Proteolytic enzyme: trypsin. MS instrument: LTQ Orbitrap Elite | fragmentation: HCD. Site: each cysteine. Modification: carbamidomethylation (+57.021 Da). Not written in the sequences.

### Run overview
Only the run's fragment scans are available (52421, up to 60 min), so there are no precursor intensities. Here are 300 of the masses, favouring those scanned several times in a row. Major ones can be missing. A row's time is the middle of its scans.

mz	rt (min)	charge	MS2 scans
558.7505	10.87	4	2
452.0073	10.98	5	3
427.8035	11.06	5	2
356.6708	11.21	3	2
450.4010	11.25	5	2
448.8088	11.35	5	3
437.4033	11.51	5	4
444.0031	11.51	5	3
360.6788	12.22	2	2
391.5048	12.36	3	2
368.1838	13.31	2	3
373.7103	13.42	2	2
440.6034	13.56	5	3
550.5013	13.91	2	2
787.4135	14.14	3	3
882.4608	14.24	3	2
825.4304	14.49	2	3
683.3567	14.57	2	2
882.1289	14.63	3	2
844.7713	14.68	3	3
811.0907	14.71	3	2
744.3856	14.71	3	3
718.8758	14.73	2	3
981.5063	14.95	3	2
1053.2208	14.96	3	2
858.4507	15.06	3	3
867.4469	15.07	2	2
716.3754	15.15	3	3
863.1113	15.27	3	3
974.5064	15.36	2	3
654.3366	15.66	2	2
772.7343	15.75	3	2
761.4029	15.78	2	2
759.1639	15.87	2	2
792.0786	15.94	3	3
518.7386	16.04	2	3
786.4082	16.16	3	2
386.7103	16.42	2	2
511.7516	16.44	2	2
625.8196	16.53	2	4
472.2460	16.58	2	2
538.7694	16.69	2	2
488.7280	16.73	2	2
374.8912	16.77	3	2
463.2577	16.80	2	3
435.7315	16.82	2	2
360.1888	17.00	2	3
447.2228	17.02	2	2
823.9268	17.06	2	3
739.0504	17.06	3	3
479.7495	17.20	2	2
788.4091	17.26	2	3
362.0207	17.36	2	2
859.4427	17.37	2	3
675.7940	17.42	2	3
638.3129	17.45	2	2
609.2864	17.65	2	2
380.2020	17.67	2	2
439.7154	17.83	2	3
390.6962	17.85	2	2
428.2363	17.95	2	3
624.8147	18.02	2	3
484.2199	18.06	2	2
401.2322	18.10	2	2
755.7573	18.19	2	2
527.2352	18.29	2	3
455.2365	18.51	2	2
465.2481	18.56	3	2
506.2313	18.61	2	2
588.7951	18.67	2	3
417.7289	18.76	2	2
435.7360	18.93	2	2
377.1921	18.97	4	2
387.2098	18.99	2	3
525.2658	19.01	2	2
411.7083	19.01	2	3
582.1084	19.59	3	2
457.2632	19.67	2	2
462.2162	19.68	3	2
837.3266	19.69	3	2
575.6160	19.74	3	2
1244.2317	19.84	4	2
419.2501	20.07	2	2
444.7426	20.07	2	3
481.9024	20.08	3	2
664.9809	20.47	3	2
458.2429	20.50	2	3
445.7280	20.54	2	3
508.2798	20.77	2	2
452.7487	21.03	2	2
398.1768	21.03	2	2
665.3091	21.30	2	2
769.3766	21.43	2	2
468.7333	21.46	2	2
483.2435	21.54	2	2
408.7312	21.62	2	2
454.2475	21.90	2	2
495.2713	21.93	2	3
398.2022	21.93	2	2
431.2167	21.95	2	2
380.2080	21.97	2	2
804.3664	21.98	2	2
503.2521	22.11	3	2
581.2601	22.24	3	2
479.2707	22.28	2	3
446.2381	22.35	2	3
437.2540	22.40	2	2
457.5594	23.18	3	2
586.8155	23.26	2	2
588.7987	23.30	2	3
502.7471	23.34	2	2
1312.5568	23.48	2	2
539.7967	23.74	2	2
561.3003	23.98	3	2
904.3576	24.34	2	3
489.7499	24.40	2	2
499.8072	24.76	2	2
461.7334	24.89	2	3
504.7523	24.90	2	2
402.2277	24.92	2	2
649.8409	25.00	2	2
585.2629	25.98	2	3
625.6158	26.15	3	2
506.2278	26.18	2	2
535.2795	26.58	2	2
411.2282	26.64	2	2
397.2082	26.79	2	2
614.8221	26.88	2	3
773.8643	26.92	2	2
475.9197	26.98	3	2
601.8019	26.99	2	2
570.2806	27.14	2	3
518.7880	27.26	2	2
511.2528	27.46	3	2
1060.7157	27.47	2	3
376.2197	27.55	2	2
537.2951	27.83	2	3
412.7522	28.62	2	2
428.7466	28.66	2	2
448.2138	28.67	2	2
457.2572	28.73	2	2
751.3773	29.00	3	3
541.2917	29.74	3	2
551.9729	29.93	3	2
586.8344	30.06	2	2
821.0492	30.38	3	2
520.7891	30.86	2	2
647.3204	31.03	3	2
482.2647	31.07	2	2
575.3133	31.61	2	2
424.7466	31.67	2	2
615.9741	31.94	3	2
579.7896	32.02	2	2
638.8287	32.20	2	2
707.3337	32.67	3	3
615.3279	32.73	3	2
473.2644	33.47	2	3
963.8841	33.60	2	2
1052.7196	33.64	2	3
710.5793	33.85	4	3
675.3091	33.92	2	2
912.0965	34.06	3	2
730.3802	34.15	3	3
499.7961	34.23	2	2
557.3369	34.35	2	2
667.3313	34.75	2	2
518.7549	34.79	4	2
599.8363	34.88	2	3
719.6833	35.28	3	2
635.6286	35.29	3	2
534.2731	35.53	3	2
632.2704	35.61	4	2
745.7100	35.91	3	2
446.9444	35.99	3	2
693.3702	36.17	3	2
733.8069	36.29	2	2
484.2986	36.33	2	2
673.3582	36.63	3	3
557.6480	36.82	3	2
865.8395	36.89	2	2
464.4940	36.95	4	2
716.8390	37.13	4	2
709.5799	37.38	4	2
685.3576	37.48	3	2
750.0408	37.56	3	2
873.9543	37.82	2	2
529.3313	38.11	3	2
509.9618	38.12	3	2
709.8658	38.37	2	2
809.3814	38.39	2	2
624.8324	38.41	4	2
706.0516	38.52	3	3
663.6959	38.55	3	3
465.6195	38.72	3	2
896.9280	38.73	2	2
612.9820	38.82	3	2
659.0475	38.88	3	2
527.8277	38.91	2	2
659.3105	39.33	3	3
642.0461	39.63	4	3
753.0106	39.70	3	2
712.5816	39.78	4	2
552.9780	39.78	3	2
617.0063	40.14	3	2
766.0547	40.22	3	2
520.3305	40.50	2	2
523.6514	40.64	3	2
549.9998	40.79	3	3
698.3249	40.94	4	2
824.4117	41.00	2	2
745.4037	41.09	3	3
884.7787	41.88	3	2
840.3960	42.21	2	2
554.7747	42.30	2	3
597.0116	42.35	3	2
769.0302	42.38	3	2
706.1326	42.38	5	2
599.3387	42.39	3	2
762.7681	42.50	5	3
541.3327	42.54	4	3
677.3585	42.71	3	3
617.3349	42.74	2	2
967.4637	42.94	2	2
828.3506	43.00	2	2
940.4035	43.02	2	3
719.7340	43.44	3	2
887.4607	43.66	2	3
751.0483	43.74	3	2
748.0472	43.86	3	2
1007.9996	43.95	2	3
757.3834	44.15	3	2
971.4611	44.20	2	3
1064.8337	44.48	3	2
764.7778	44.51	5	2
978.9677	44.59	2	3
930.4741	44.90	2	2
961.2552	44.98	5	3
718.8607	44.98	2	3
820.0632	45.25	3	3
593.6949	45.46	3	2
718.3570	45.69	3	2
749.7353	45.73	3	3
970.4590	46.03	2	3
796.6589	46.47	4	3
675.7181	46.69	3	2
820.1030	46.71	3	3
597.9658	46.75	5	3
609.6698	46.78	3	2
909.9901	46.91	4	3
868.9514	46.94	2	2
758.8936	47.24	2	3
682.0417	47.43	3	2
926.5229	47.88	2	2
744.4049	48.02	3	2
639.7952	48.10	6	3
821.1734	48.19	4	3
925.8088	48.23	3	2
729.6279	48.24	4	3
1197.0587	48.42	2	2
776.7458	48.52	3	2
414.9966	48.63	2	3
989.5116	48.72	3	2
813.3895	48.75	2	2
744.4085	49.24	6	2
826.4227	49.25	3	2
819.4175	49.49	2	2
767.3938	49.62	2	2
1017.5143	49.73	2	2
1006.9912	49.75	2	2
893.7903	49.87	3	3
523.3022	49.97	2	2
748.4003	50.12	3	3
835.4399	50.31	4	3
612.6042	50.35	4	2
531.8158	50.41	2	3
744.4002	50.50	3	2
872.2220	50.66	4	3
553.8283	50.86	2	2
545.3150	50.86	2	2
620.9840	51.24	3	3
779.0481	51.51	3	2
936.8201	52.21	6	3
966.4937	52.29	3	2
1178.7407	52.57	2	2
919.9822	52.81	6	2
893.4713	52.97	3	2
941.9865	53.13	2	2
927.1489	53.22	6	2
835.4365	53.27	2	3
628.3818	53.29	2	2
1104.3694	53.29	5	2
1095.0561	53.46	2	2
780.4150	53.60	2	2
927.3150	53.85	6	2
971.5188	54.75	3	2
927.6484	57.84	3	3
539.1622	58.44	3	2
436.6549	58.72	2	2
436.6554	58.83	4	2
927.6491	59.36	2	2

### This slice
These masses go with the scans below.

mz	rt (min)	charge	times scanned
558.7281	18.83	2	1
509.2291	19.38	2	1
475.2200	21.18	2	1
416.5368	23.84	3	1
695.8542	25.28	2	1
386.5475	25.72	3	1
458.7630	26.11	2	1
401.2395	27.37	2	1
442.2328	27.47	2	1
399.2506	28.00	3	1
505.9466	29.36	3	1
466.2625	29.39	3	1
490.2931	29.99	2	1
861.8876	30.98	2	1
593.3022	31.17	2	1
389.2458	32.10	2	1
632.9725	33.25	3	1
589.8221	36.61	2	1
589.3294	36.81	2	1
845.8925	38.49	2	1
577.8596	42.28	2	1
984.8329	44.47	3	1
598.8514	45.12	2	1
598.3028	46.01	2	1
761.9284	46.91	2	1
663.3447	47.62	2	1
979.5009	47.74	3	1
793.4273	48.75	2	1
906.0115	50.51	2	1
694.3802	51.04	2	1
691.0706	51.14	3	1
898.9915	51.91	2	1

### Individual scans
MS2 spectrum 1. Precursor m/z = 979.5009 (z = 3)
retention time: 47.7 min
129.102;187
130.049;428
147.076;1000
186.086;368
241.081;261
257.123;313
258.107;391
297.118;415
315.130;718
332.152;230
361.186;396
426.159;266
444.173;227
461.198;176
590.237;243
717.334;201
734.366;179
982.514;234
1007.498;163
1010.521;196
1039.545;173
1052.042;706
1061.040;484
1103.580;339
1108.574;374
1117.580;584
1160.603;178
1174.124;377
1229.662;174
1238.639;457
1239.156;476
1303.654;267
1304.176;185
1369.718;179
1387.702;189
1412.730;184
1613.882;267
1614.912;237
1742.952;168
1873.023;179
Possible sequences: {"VFNMNKPGALLNIVHGGAEGTLIEEGQQ": "90%"}
Ion assignments:
y1 147.076
y3 332.152
y4 461.198
y5 590.237
b3 361.186
b6 734.366
b20++ 1010.521
b21++ 1061.040
b22++ 1117.580
b23++ 1174.124
b24++ 1238.639
y1-NH3 130.049
y2-H2O 257.123
y2-NH3 258.107
y3-NH3 315.130
y4-NH3 444.173
b6-NH3 717.334
b21-H2O++ 1052.042
b22-H2O++ 1108.574
b24-H2O++ 1229.662
internal GQ 186.086

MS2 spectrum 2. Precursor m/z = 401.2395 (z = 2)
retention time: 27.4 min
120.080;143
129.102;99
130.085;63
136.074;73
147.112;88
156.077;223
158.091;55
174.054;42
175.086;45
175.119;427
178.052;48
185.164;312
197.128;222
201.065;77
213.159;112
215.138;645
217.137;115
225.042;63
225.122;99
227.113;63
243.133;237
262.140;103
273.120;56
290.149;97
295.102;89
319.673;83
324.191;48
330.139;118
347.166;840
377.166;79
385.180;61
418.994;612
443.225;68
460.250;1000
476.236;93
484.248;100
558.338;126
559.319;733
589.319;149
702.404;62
Possible sequences: {"VLIVDDK": "90%"}
Ion assignments:
y1 147.112
y2 262.140
y3 377.166
y4 476.236
y5 589.319
y6 702.404
b2 213.159
y1-H2O 129.102
y1-NH3 130.085
a2 185.164

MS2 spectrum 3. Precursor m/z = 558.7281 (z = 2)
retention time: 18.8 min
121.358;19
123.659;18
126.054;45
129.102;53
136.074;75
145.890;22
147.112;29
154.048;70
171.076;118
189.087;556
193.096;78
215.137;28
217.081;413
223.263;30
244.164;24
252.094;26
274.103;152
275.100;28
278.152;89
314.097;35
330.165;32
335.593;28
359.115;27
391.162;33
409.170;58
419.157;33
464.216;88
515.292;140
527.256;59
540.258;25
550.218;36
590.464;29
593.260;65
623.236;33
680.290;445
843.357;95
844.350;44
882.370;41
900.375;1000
Possible sequences: {"SEGYSEGEMK": "99%"}
Ion assignments:
y1 147.112
y2 278.152
y4 464.216
y5 593.260
y6 680.290
y7 843.357
y8 900.375
b2 217.081
b3 274.103
y1-H2O 129.102
y8-H2O 882.370
b4-H2O 419.157
a2 189.087
prec-NH3++ 550.218
immonium Y 136.074

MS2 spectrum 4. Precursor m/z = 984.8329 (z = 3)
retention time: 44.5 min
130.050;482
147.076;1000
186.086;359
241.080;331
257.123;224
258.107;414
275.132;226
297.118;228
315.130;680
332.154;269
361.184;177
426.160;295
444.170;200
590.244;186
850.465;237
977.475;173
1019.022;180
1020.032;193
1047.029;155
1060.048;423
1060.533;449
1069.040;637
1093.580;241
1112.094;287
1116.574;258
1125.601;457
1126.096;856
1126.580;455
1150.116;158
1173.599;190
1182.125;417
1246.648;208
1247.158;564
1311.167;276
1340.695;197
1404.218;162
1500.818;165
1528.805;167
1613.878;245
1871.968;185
Relative to scan 1, this peptide measures about 16.00 Da heavier. The peaks in common include scan 1's b3, y1, y3 and y5. Shifted by that mass, divided by the ion's charge: that scan's b21++ to 1069.040, b22++ to 1125.601, b23++ to 1182.125, b24++ to 1246.648.
Possible sequences: {"VFNM[+15.9949]NKPGALLNIVHGGAEGTLIEEGQQ": "85%"}
Ion assignments:
y1 147.076
y2 275.132
y3 332.154
y5 590.244
b3 361.184
b21++ 1069.040
b22++ 1125.601
b23++ 1182.125
b24++ 1246.648
b25++ 1311.167
y1-NH3 130.050
y2-H2O 257.123
y2-NH3 258.107
y3-NH3 315.130
y4-NH3 444.170
b21-H2O++ 1060.048
b21-NH3++ 1060.533
b22-H2O++ 1116.574
b23-NH3++ 1173.599
internal GQ 186.086
b22++ 13C 1126.096
b24++ 13C 1247.158

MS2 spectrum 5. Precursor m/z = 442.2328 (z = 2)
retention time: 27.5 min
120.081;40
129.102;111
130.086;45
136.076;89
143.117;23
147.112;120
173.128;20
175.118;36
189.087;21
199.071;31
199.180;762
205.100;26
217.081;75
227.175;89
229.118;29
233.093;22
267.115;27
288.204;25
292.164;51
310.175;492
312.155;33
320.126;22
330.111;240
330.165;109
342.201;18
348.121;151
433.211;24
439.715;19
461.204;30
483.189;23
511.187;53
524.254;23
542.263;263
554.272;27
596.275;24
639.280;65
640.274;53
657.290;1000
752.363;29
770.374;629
Possible sequences: {"IIDTMYK": "90%"}
Ion assignments:
y1 147.112
y2 310.175
y4 542.263
y5 657.290
y6 770.374
b2 227.175
b3 342.201
y1-H2O 129.102
y1-NH3 130.086
y2-H2O 292.164
y4-H2O 524.254
y5-H2O 639.280
y6-H2O 752.363
a2 199.180
internal DT-CO 189.087
internal DT-H2O 199.071
internal TM-CO 205.100
internal DT 217.081
internal ID 229.118
internal TM 233.093
internal IDT-H2O 312.155
internal DTM-H2O 330.111
internal IDT 330.165
internal DTM 348.121
internal IDTM 461.204
internal DTMY 511.187
immonium Y 136.076

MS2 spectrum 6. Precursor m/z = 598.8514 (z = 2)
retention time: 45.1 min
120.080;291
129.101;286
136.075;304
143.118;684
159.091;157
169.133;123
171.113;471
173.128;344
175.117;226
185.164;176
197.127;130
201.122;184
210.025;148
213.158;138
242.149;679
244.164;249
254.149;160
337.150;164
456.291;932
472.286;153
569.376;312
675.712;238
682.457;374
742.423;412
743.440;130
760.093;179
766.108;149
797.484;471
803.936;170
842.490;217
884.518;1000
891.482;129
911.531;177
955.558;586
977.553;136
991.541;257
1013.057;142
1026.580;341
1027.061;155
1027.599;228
Possible sequences: {"GLAASDLIPAIR": "99%"}
Ion assignments:
y1 175.117
y4 456.291
y5 569.376
y6 682.457
y7 797.484
y8 884.518
y9 955.558
y10 1026.580
b2 171.113
b3 242.149
b10-H2O 891.482
a2 143.118

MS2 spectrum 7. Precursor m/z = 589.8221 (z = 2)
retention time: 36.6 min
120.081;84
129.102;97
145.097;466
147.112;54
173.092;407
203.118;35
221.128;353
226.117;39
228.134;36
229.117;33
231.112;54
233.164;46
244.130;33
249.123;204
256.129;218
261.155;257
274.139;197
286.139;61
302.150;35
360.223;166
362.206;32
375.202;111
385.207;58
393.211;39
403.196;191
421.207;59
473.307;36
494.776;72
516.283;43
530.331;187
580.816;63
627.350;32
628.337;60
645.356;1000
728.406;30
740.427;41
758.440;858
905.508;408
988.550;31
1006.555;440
Possible sequences: {"TATFIN[+0.9840]GIVNK": "99%"}
Ion assignments:
y1 147.112
y2 261.155
y3 360.223
y4 473.307
y5 530.331
y6 645.356
y7 758.440
y8 905.508
y9 1006.555
b2 173.092
b3 274.139
b4 421.207
y1-H2O 129.102
y2-NH3 244.130
y9-H2O 988.550
y9-H2O++ 494.776
b3-H2O 256.129
b4-H2O 403.196
b5-H2O 516.283
a2 145.097
a4 393.211
prec-H2O++ 580.816
internal TF-CO 221.128
internal IN[+0.9840] 229.117
internal TF-H2O 231.112
internal TF 249.123
internal IN[+0.9840]G 286.139
internal TFI 362.206
internal N[+0.9840]GIV 385.207
immonium F 120.081

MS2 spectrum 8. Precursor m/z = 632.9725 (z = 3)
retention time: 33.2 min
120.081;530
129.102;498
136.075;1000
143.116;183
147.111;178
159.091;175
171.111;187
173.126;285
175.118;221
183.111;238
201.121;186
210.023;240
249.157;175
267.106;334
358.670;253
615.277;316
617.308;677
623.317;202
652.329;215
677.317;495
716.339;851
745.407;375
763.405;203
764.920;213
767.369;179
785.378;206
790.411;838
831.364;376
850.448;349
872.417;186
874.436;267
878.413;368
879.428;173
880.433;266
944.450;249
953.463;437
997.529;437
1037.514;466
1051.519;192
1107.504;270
Possible sequences: {"KSGFADAIYLDPM[+15.9949]THSK": "90%"}
Ion assignments:
y1 147.111
y6 716.339
y6++ 358.670
y7 831.364
y8 944.450
y9 1107.504
b7 677.317
b8 790.411
b9 953.463
y1-H2O 129.102
immonium F 120.081
immonium Y 136.075

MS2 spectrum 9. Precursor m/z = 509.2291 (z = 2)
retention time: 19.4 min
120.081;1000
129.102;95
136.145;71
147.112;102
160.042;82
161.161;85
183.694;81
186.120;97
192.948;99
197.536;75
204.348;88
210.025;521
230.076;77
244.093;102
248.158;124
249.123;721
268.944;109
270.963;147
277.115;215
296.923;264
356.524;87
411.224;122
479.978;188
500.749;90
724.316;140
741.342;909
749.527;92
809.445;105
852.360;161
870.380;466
Possible sequences: {"FENDTYTK": "99%"}
Ion assignments:
y1 147.112
y2 248.158
y3 411.224
y6 741.342
y7 870.380
b2 277.115
y1-H2O 129.102
y6-NH3 724.316
y7-H2O 852.360
a2 249.123
internal ND 230.076
internal EN 244.093
immonium F 120.081

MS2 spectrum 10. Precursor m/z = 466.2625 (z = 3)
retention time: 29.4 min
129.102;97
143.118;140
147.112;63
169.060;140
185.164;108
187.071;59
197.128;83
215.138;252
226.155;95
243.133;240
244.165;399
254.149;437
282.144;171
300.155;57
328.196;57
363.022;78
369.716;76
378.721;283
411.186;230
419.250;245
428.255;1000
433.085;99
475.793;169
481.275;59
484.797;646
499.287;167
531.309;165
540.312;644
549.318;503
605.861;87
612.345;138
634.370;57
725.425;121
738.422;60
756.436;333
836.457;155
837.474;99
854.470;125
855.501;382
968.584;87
Possible sequences: {"EGIEIVTRPGTPK": "99%"}
Ion assignments:
y1 147.112
y2 244.165
y5 499.287
y6++ 328.196
y7 756.436
y7++ 378.721
y8 855.501
y8++ 428.255
y9 968.584
y9++ 484.797
y10++ 549.318
y11++ 605.861
y12++ 634.370
b2 187.071
b3 300.155
y1-H2O 129.102
y2-H2O 226.155
y5-H2O 481.275
y7-H2O 738.422
y7-H2O++ 369.716
y8-H2O++ 419.250
y9-H2O++ 475.793
y10-H2O++ 540.312
b2-H2O 169.060
b3-H2O 282.144
b4-H2O 411.186
internal IE-CO 215.138
internal IE 243.133

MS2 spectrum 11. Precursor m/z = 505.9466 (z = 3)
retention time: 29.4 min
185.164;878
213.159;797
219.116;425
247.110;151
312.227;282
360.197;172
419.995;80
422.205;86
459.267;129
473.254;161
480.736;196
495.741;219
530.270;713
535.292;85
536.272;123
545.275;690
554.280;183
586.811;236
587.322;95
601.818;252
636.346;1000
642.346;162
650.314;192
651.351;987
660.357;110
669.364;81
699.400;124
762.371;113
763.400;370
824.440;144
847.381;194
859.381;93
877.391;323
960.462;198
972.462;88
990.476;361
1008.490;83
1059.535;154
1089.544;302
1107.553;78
Possible sequences: {"LDGKPVFATQVGQR": "60%"}
Ion assignments:
y3 360.197
y4 459.267
y5 587.322

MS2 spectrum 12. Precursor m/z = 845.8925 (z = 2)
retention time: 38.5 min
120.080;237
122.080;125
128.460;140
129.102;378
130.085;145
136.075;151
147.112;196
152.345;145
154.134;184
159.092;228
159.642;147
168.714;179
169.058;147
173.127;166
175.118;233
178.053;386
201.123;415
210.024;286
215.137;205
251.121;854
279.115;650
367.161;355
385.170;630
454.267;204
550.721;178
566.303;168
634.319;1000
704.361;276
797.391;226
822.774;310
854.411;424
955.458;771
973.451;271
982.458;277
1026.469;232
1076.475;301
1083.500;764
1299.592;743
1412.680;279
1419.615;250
Possible sequences: {"MFISEGATGYPSMTAK": "99%"}
Ion assignments:
y1 147.112
y6 634.319
y7 797.391
y8 854.411
y9 955.458
y11 1083.500
y13 1299.592
y14 1412.680
b2 279.115
y1-H2O 129.102
y1-NH3 130.085
y2-NH3 201.123
a2 251.121
immonium F 120.080
immonium Y 136.075

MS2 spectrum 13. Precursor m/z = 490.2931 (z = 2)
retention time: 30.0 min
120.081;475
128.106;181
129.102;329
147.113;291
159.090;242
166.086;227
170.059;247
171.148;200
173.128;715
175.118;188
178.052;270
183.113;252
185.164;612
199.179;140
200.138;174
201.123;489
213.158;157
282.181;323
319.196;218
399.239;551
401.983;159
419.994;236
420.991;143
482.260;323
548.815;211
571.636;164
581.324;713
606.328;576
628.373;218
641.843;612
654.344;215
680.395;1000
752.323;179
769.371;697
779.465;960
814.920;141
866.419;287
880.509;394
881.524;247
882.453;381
Possible sequences: {"VTVVVYTAK": "99%"}
Ion assignments:
y1 147.113
y3 319.196
y4 482.260
y5 581.324
y6 680.395
y7 779.465
y8 880.509
b2 201.123
y1-H2O 129.102
y2-H2O 200.138
b2-H2O 183.113
b3-H2O 282.181
a2 173.128

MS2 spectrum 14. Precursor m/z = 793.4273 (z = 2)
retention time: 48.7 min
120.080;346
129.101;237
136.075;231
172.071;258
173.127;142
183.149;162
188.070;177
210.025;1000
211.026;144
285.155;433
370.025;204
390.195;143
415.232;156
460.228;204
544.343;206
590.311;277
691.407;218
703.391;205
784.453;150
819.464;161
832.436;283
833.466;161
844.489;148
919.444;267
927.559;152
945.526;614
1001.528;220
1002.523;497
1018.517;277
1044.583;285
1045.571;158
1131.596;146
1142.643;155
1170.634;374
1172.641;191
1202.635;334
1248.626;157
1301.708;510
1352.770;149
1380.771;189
Possible sequences: {"NGIEQVLEISLNEK": "90%"}
Ion assignments:
y3 390.195
y5 590.311
y6 703.391
y7 832.436
y8 945.526
y9 1044.583
y10 1172.641
y11 1301.708
b2 172.071
b3 285.155
y1-H2O 129.101

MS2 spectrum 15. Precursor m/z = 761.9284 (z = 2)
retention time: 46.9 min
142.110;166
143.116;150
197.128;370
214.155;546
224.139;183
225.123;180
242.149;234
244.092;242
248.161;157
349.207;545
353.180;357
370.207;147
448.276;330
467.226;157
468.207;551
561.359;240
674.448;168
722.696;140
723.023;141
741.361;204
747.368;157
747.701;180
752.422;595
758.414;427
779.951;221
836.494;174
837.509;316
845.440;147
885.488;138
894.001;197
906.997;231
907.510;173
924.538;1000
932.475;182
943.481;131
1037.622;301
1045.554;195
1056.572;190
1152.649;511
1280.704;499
Possible sequences: {"QLQDISYLLVTTK with an M+1 precursor": "99%"}
Ion assignments:
y2 248.161
y3 349.207
y4 448.276
y5 561.359
y6 674.448
y7 837.509
y8 924.538
y9 1037.622
y10 1152.649
y11 1280.704
b2 242.149
b3 370.207
y8-NH3 907.510
b2-H2O 224.139
b2-NH3 225.123
b3-NH3 353.180
b4-H2O 467.226
b4-NH3 468.207
b8-H2O 943.481
b9-H2O 1056.572
a2 214.155
prec-H2O++ 752.422
internal QD 244.092

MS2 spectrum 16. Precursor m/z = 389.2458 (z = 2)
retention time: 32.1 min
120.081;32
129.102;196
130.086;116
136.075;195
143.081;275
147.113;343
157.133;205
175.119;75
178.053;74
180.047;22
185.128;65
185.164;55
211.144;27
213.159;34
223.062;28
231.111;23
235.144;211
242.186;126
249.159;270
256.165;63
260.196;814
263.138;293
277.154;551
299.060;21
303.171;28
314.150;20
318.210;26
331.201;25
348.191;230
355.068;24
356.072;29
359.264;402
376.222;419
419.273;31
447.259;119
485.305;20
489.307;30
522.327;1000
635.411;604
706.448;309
Possible sequences: {"AAIYVLK": "99%"}
Ion assignments:
y1 147.113
y2 260.196
y3 359.264
y4 522.327
y5 635.411
y5++ 318.210
y6 706.448
b2 143.081
b3 256.165
y1-H2O 129.102
y1-NH3 130.086
y2-H2O 242.186
internal AI-CO 157.133
internal AI 185.128
internal VL-CO 185.164
internal VL 213.159
internal YV-CO 235.144
internal IY-CO 249.159
internal YV 263.138
internal IY 277.154
internal AIY 348.191
internal IYV 376.222
internal AIYV 447.259
internal IYVL 489.307
immonium Y 136.075

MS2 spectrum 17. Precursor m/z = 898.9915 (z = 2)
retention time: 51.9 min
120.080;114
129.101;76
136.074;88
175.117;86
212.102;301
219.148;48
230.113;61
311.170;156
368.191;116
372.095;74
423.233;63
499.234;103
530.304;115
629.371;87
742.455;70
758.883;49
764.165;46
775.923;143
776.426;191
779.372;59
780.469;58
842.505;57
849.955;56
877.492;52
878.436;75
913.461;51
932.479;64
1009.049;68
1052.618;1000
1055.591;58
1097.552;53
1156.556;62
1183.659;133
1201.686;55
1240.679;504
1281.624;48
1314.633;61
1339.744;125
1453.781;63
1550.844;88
Possible sequences: {"VFPNVGMPNVLVGLQGR": "99%"}
Ion assignments:
y1 175.117
y5 530.304
y6 629.371
y7 742.455
y10 1052.618
y11 1183.659
y12 1240.679
y13 1339.744
y14 1453.781
y15 1550.844
y15++ 775.923
a2 219.148
internal PN 212.102
internal PNV 311.170
internal PNVG 368.191
internal PNVGM 499.234
immonium F 120.080
y15++ 13C 776.426

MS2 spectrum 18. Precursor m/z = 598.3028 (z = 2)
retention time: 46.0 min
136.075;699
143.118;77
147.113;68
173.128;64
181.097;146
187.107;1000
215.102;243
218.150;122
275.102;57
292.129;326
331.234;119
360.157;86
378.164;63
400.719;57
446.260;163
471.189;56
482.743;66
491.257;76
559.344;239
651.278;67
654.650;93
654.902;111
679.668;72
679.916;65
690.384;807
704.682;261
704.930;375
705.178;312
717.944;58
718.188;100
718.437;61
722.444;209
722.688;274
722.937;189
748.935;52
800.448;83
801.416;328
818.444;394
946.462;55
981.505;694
Possible sequences: {"DVYQMLDIAK": "99%"}
Ion assignments:
y1 147.113
y2 218.150
y3 331.234
y4 446.260
y5 559.344
y6 690.384
y7 818.444
y8 981.505
y8++ 491.257
b2 215.102
b3 378.164
y7-NH3 801.416
y7-H2O++ 400.719
y8-NH3++ 482.743
b3-H2O 360.157
a2 187.107
internal YQ 292.129
immonium Y 136.075

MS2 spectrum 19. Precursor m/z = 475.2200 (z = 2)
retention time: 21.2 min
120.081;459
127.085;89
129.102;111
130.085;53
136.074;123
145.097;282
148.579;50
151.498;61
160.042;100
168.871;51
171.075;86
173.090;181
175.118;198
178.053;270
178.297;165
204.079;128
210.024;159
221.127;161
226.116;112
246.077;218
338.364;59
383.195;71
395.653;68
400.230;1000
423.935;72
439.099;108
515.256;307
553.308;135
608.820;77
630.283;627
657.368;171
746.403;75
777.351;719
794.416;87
Possible sequences: {"ATFDDPQR": "99%"}
Ion assignments:
y1 175.118
y3 400.230
y4 515.256
y5 630.283
y6 777.351
b2 173.090
a2 145.097
internal PQ 226.116
immonium F 120.081

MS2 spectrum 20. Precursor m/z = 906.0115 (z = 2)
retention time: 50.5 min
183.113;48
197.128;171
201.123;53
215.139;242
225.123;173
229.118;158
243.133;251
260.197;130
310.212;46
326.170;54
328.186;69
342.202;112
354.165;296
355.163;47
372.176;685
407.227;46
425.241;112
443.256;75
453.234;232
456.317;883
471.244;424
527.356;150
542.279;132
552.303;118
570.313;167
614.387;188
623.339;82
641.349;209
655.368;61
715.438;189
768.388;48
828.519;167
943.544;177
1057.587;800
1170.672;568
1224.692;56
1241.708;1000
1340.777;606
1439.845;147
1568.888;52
Possible sequences: {"ELEVVAINDLTSAPVLK": "99%"}
Ion assignments:
y2 260.197
y4 456.317
y5 527.356
y6 614.387
y7 715.438
y8 828.519
y9 943.544
y10 1057.587
y11 1170.672
y12 1241.708
y13 1340.777
y14 1439.845
y15 1568.888
b2 243.133
b3 372.176
b4 471.244
b5 570.313
b6 641.349
y12-NH3 1224.692
b2-H2O 225.123
b3-H2O 354.165
b4-H2O 453.234
b5-H2O 552.303
b6-H2O 623.339
a2 215.139
internal PV 197.128
internal EV-CO 201.123
internal EV 229.118
internal PVL 310.212
internal EVV 328.186
internal LEV 342.202

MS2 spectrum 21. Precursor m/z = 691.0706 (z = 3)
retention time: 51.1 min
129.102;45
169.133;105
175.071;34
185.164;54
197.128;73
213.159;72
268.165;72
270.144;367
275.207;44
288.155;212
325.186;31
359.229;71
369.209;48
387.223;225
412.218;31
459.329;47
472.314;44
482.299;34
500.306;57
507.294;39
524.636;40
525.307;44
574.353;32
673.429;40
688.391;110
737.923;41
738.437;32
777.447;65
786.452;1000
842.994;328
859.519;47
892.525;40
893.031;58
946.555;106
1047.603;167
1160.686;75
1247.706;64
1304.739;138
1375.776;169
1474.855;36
Possible sequences: {"SSLVLPVAGSLTSSVVDAIKK": "99%"}
Ion assignments:
y2 275.207
y4 459.329
y5 574.353
y6 673.429
y8 859.519
y9 946.555
y10 1047.603
y11 1160.686
y13 1304.739
y14 1375.776
y14++ 688.391
y15 1474.855
y15++ 737.923
y16++ 786.452
y17++ 842.994
y18++ 892.525
b2 175.071
b3 288.155
b4 387.223
b5 500.306
y1-H2O 129.102
y16-H2O++ 777.447
b3-H2O 270.144
b4-H2O 369.209
b5-H2O 482.299
a4 359.229
a5 472.314
internal PV-CO 169.133
internal LV-CO 185.164
internal PV 197.128
internal LV 213.159
internal PVA 268.165
internal PVAG 325.186
internal PVAGS 412.218
y18++ 13C 893.031

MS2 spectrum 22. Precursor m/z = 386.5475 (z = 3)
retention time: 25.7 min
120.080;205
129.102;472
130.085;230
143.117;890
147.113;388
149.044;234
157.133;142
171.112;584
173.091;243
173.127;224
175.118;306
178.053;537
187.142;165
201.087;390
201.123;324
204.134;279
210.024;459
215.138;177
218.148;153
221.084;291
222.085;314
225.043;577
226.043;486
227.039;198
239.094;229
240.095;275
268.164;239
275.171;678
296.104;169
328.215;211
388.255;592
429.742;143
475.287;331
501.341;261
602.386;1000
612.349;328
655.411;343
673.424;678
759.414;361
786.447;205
Possible sequences: {"VAEVFHSVAAK": "99%"}
Ion assignments:
y1 147.113
y2 218.148
y4 388.255
y5 475.287
y6 612.349
y7 759.414
y8++ 429.742
b2 171.112
y1-H2O 129.102
y1-NH3 130.085
y2-NH3 201.123
a2 143.117
immonium F 120.080

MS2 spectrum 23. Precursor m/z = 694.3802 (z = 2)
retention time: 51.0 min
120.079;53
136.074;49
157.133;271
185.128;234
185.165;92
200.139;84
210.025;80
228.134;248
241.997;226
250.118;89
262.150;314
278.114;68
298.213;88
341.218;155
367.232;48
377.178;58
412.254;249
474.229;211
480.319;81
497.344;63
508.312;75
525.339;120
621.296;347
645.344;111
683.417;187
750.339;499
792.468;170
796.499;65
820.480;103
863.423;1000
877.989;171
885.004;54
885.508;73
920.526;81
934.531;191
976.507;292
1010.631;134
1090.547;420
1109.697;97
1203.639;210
Possible sequences: {"AILNILEFPDSR": "99%"}
Ion assignments:
y2 262.150
y3 377.178
y4 474.229
y5 621.296
y6 750.339
y7 863.423
y8 976.507
y9 1090.547
y10 1203.639
b2 185.128
b3 298.213
b4 412.254
b5 525.339
b5-NH3 508.312
a2 157.133
a5 497.344
internal LN-CO 200.139
internal LN 228.134
internal ILN 341.218
immonium F 120.079

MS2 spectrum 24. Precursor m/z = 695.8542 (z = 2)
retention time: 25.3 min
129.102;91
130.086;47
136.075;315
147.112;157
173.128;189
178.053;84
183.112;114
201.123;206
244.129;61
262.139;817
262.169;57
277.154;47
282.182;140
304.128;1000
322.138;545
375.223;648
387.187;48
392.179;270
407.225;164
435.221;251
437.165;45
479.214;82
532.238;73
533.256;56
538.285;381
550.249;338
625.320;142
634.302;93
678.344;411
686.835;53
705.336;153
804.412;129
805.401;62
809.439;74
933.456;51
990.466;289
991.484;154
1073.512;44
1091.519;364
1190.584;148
Possible sequences: {"VTVTGEVATQEEK": "99%"}
Ion assignments:
y1 147.112
y4 533.256
y5 634.302
y6 705.336
y7 804.412
y8 933.456
y9 990.466
y10 1091.519
y11 1190.584
b2 201.123
y1-H2O 129.102
y1-NH3 130.086
y3-H2O 387.187
y10-H2O 1073.512
b2-H2O 183.112
b3-H2O 282.182
a2 173.128

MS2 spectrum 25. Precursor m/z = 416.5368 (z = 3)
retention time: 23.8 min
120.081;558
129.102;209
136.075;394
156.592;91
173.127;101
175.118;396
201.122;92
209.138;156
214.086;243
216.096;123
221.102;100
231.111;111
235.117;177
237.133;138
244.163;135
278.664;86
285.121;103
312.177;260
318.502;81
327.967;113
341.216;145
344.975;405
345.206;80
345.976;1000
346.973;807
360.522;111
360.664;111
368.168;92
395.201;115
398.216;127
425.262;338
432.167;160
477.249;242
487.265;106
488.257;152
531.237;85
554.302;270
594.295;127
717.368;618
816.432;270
Possible sequences: {"FM[+15.9949]HVYELHR": "99%"}
Ion assignments:
y1 175.118
y2 312.177
y2++ 156.592
y3 425.262
y4 554.302
y5 717.368
y6 816.432
y7++ 477.249
y7+++ 318.502
b3 432.167
b4 531.237
b2-CH4SO 231.111
b3-CH4SO 368.168
prec-CH4SO+++ 395.201
internal HV-CO 209.138
internal HV 237.133
immonium F 120.081
immonium Y 136.075

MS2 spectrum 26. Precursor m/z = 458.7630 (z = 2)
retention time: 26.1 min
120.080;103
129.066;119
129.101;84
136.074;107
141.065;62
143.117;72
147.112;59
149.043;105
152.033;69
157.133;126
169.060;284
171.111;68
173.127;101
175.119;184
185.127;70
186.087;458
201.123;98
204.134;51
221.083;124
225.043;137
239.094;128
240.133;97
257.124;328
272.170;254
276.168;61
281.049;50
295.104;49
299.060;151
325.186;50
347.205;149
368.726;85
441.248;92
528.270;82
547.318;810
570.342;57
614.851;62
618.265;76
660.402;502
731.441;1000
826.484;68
Possible sequences: {"GQALSIATR": "99%"}
Ion assignments:
y1 175.119
y2 276.168
y3 347.205
y5 547.318
y6 660.402
y7 731.441
b2 186.087
b3 257.124
b2-NH3 169.060
internal AL-CO 157.133
internal LS-CO 173.127
internal AL 185.127
internal LS 201.123

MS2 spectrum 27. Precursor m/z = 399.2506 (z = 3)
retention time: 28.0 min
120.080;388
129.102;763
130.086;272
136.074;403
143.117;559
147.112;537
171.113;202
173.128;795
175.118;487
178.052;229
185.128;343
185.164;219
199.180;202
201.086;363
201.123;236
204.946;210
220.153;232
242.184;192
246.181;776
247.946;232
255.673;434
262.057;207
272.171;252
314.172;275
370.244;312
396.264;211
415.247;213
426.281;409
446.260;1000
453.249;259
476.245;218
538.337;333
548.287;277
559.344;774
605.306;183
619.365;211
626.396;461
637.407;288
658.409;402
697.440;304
Possible sequences: {"LKQPAVIAEVK": "99%"}
Ion assignments:
y1 147.112
y2 246.181
y4 446.260
y5 559.344
y6 658.409
b2 242.184
b3 370.244
b5 538.337
b6 637.407
y1-H2O 129.102
y1-NH3 130.086
internal IAE 314.172

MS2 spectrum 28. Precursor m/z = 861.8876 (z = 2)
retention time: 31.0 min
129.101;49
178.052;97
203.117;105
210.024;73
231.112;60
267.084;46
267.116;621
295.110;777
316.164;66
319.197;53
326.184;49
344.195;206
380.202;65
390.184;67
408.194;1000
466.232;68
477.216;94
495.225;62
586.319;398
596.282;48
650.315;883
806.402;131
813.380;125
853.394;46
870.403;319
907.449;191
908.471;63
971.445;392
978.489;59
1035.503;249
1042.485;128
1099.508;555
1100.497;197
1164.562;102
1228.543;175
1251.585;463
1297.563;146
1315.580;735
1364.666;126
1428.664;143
Possible sequences: {"M[+15.9949]FISEGATGYPSM[+15.9949]TAK": "99%"}
Ion assignments:
y3 319.197
y4 466.232
y6 650.315
y7 813.380
y8 870.403
y9 971.445
y10 1042.485
y11 1099.508
y12 1228.543
y13 1315.580
y14 1428.664
b2 295.110
b3 408.194
b4 495.225
y1-H2O 129.101
y6-CH4SO 586.319
y8-CH4SO 806.402
y9-CH4SO 907.449
y10-CH4SO 978.489
y11-CH4SO 1035.503
y13-CH4SO 1251.585
y13-H2O 1297.563
y14-CH4SO 1364.666
b2-CH4SO 231.112
b3-CH4SO 344.195
b3-H2O 390.184
b4-H2O 477.216
a2 267.116
a3 380.202

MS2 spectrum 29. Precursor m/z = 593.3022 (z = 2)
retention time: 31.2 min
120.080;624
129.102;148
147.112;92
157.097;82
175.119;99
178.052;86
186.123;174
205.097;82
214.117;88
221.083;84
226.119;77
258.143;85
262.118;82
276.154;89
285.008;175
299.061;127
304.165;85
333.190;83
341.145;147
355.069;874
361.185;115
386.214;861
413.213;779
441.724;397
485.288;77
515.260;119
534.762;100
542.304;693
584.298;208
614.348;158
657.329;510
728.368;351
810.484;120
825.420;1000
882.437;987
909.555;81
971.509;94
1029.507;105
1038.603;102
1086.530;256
Possible sequences: {"RKAADEGPEGR": "85%"}
Ion assignments:
y1 175.119
y3 361.185
y5 515.260
y10 1029.507
b5 542.304
b7 728.368
b8 825.420
b8++ 413.213
prec-H2O++ 584.298
internal GPEG 341.145

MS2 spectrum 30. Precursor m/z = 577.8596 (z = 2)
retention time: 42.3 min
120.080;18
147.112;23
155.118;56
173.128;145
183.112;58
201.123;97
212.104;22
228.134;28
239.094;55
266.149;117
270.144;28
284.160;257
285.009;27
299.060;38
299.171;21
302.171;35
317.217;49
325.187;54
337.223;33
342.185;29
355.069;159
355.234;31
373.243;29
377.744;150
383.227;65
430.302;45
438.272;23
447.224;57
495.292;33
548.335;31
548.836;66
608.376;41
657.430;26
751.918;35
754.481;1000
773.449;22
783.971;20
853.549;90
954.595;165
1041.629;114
Possible sequences: {"LSTVPNIIGIK": "99%"}
Ion assignments:
y1 147.112
y3 317.217
y4 430.302
y6 657.430
y7 754.481
y7++ 377.744
y8 853.549
y9 954.595
y10 1041.629
b2 201.123
b3 302.171
b2-H2O 183.112
b3-H2O 284.160
b4-H2O 383.227
a2 173.128
internal PN 212.104
internal NI 228.134
internal PNI 325.187
internal PNII 438.272
internal PNIIG 495.292
internal PNIIGI 608.376

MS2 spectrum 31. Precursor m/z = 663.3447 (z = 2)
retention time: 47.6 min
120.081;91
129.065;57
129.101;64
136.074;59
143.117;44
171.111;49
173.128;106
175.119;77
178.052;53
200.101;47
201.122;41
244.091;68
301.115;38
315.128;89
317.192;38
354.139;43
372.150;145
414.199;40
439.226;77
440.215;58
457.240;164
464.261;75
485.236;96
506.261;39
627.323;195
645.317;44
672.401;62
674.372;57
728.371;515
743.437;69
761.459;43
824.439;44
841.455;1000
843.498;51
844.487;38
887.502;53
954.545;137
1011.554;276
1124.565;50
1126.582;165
Possible sequences: {"AGADGILTYFAAR": "99%"}
Ion assignments:
y1 175.119
y3 317.192
y4 464.261
y5 627.323
y6 728.371
y7 841.455
y8 954.545
y9 1011.554
y10 1126.582
b2 129.065
b3 200.101
b4 315.128
b5 372.150
b6 485.236
y7-NH3 824.439
b5-H2O 354.139
a6 457.240
internal GI-CO 143.117
internal GI 171.111
internal GAD 244.091
internal GADG 301.115
immonium F 120.081
immonium Y 136.074

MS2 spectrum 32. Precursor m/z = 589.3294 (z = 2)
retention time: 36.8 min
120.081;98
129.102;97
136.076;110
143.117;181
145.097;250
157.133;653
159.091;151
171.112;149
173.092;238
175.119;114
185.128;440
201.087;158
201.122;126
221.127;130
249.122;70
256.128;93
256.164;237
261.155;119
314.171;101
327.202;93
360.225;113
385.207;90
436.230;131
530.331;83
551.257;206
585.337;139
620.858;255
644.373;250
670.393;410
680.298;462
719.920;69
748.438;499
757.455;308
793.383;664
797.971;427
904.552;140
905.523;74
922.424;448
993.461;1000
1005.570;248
Relative to scan 7, this peptide measures about 0.99 Da lighter. Shared peaks include that scan's b2, y2, y3 and y5. Moved by the same mass: scan 7's y6 to 644.373, y7 to 757.455, y9 to 1005.570.
Possible sequences: {"TATFINGIVNK": "99%"}
Ion assignments:
y2 261.155
y3 360.225
y5 530.331
y6 644.373
y7 757.455
y9 1005.570
b2 173.092
y1-H2O 129.102
b3-H2O 256.128
a2 145.097
immonium F 120.081
Probable co-eluting peptide: ALAELEDNFR (2+), giving y1 175.119, b2 185.128, b3 256.164, b4 385.207, y3 436.230, y4 551.257, y5 680.298, y6 793.383, y7 922.424, y8 993.461

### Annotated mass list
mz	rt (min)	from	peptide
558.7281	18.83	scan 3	SEGYSEGEMK
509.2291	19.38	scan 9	FENDTYTK
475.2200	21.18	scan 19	ATFDDPQR
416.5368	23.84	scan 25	FM[+15.9949]HVYELHR
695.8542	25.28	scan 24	VTVTGEVATQEEK
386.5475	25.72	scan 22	VAEVFHSVAAK
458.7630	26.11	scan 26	GQALSIATR
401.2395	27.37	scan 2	VLIVDDK
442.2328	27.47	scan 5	IIDTMYK
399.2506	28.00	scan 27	LKQPAVIAEVK
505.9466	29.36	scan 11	LDGKPVFATQVGQR (uncertain)
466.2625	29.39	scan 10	EGIEIVTRPGTPK
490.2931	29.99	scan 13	VTVVVYTAK
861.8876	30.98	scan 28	M[+15.9949]FISEGATGYPSM[+15.9949]TAK
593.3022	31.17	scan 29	RKAADEGPEGR
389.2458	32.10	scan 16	AAIYVLK
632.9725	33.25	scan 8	KSGFADAIYLDPM[+15.9949]THSK
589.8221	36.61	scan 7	TATFIN[+0.9840]GIVNK
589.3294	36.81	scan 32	TATFINGIVNK
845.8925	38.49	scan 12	MFISEGATGYPSMTAK
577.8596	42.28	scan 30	LSTVPNIIGIK
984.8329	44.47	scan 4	VFNM[+15.9949]NKPGALLNIVHGGAEGTLIEEGQQ
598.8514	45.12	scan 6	GLAASDLIPAIR
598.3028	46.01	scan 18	DVYQMLDIAK
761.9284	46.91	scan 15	QLQDISYLLVTTK with an M+1 precursor
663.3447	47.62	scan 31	AGADGILTYFAAR
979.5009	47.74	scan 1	VFNMNKPGALLNIVHGGAEGTLIEEGQQ
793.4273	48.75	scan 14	NGIEQVLEISLNEK
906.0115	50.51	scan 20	ELEVVAINDLTSAPVLK
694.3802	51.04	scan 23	AILNILEFPDSR
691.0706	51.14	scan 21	SSLVLPVAGSLTSSVVDAIKK
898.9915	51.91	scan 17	VFPNVGMPNVLVGLQGR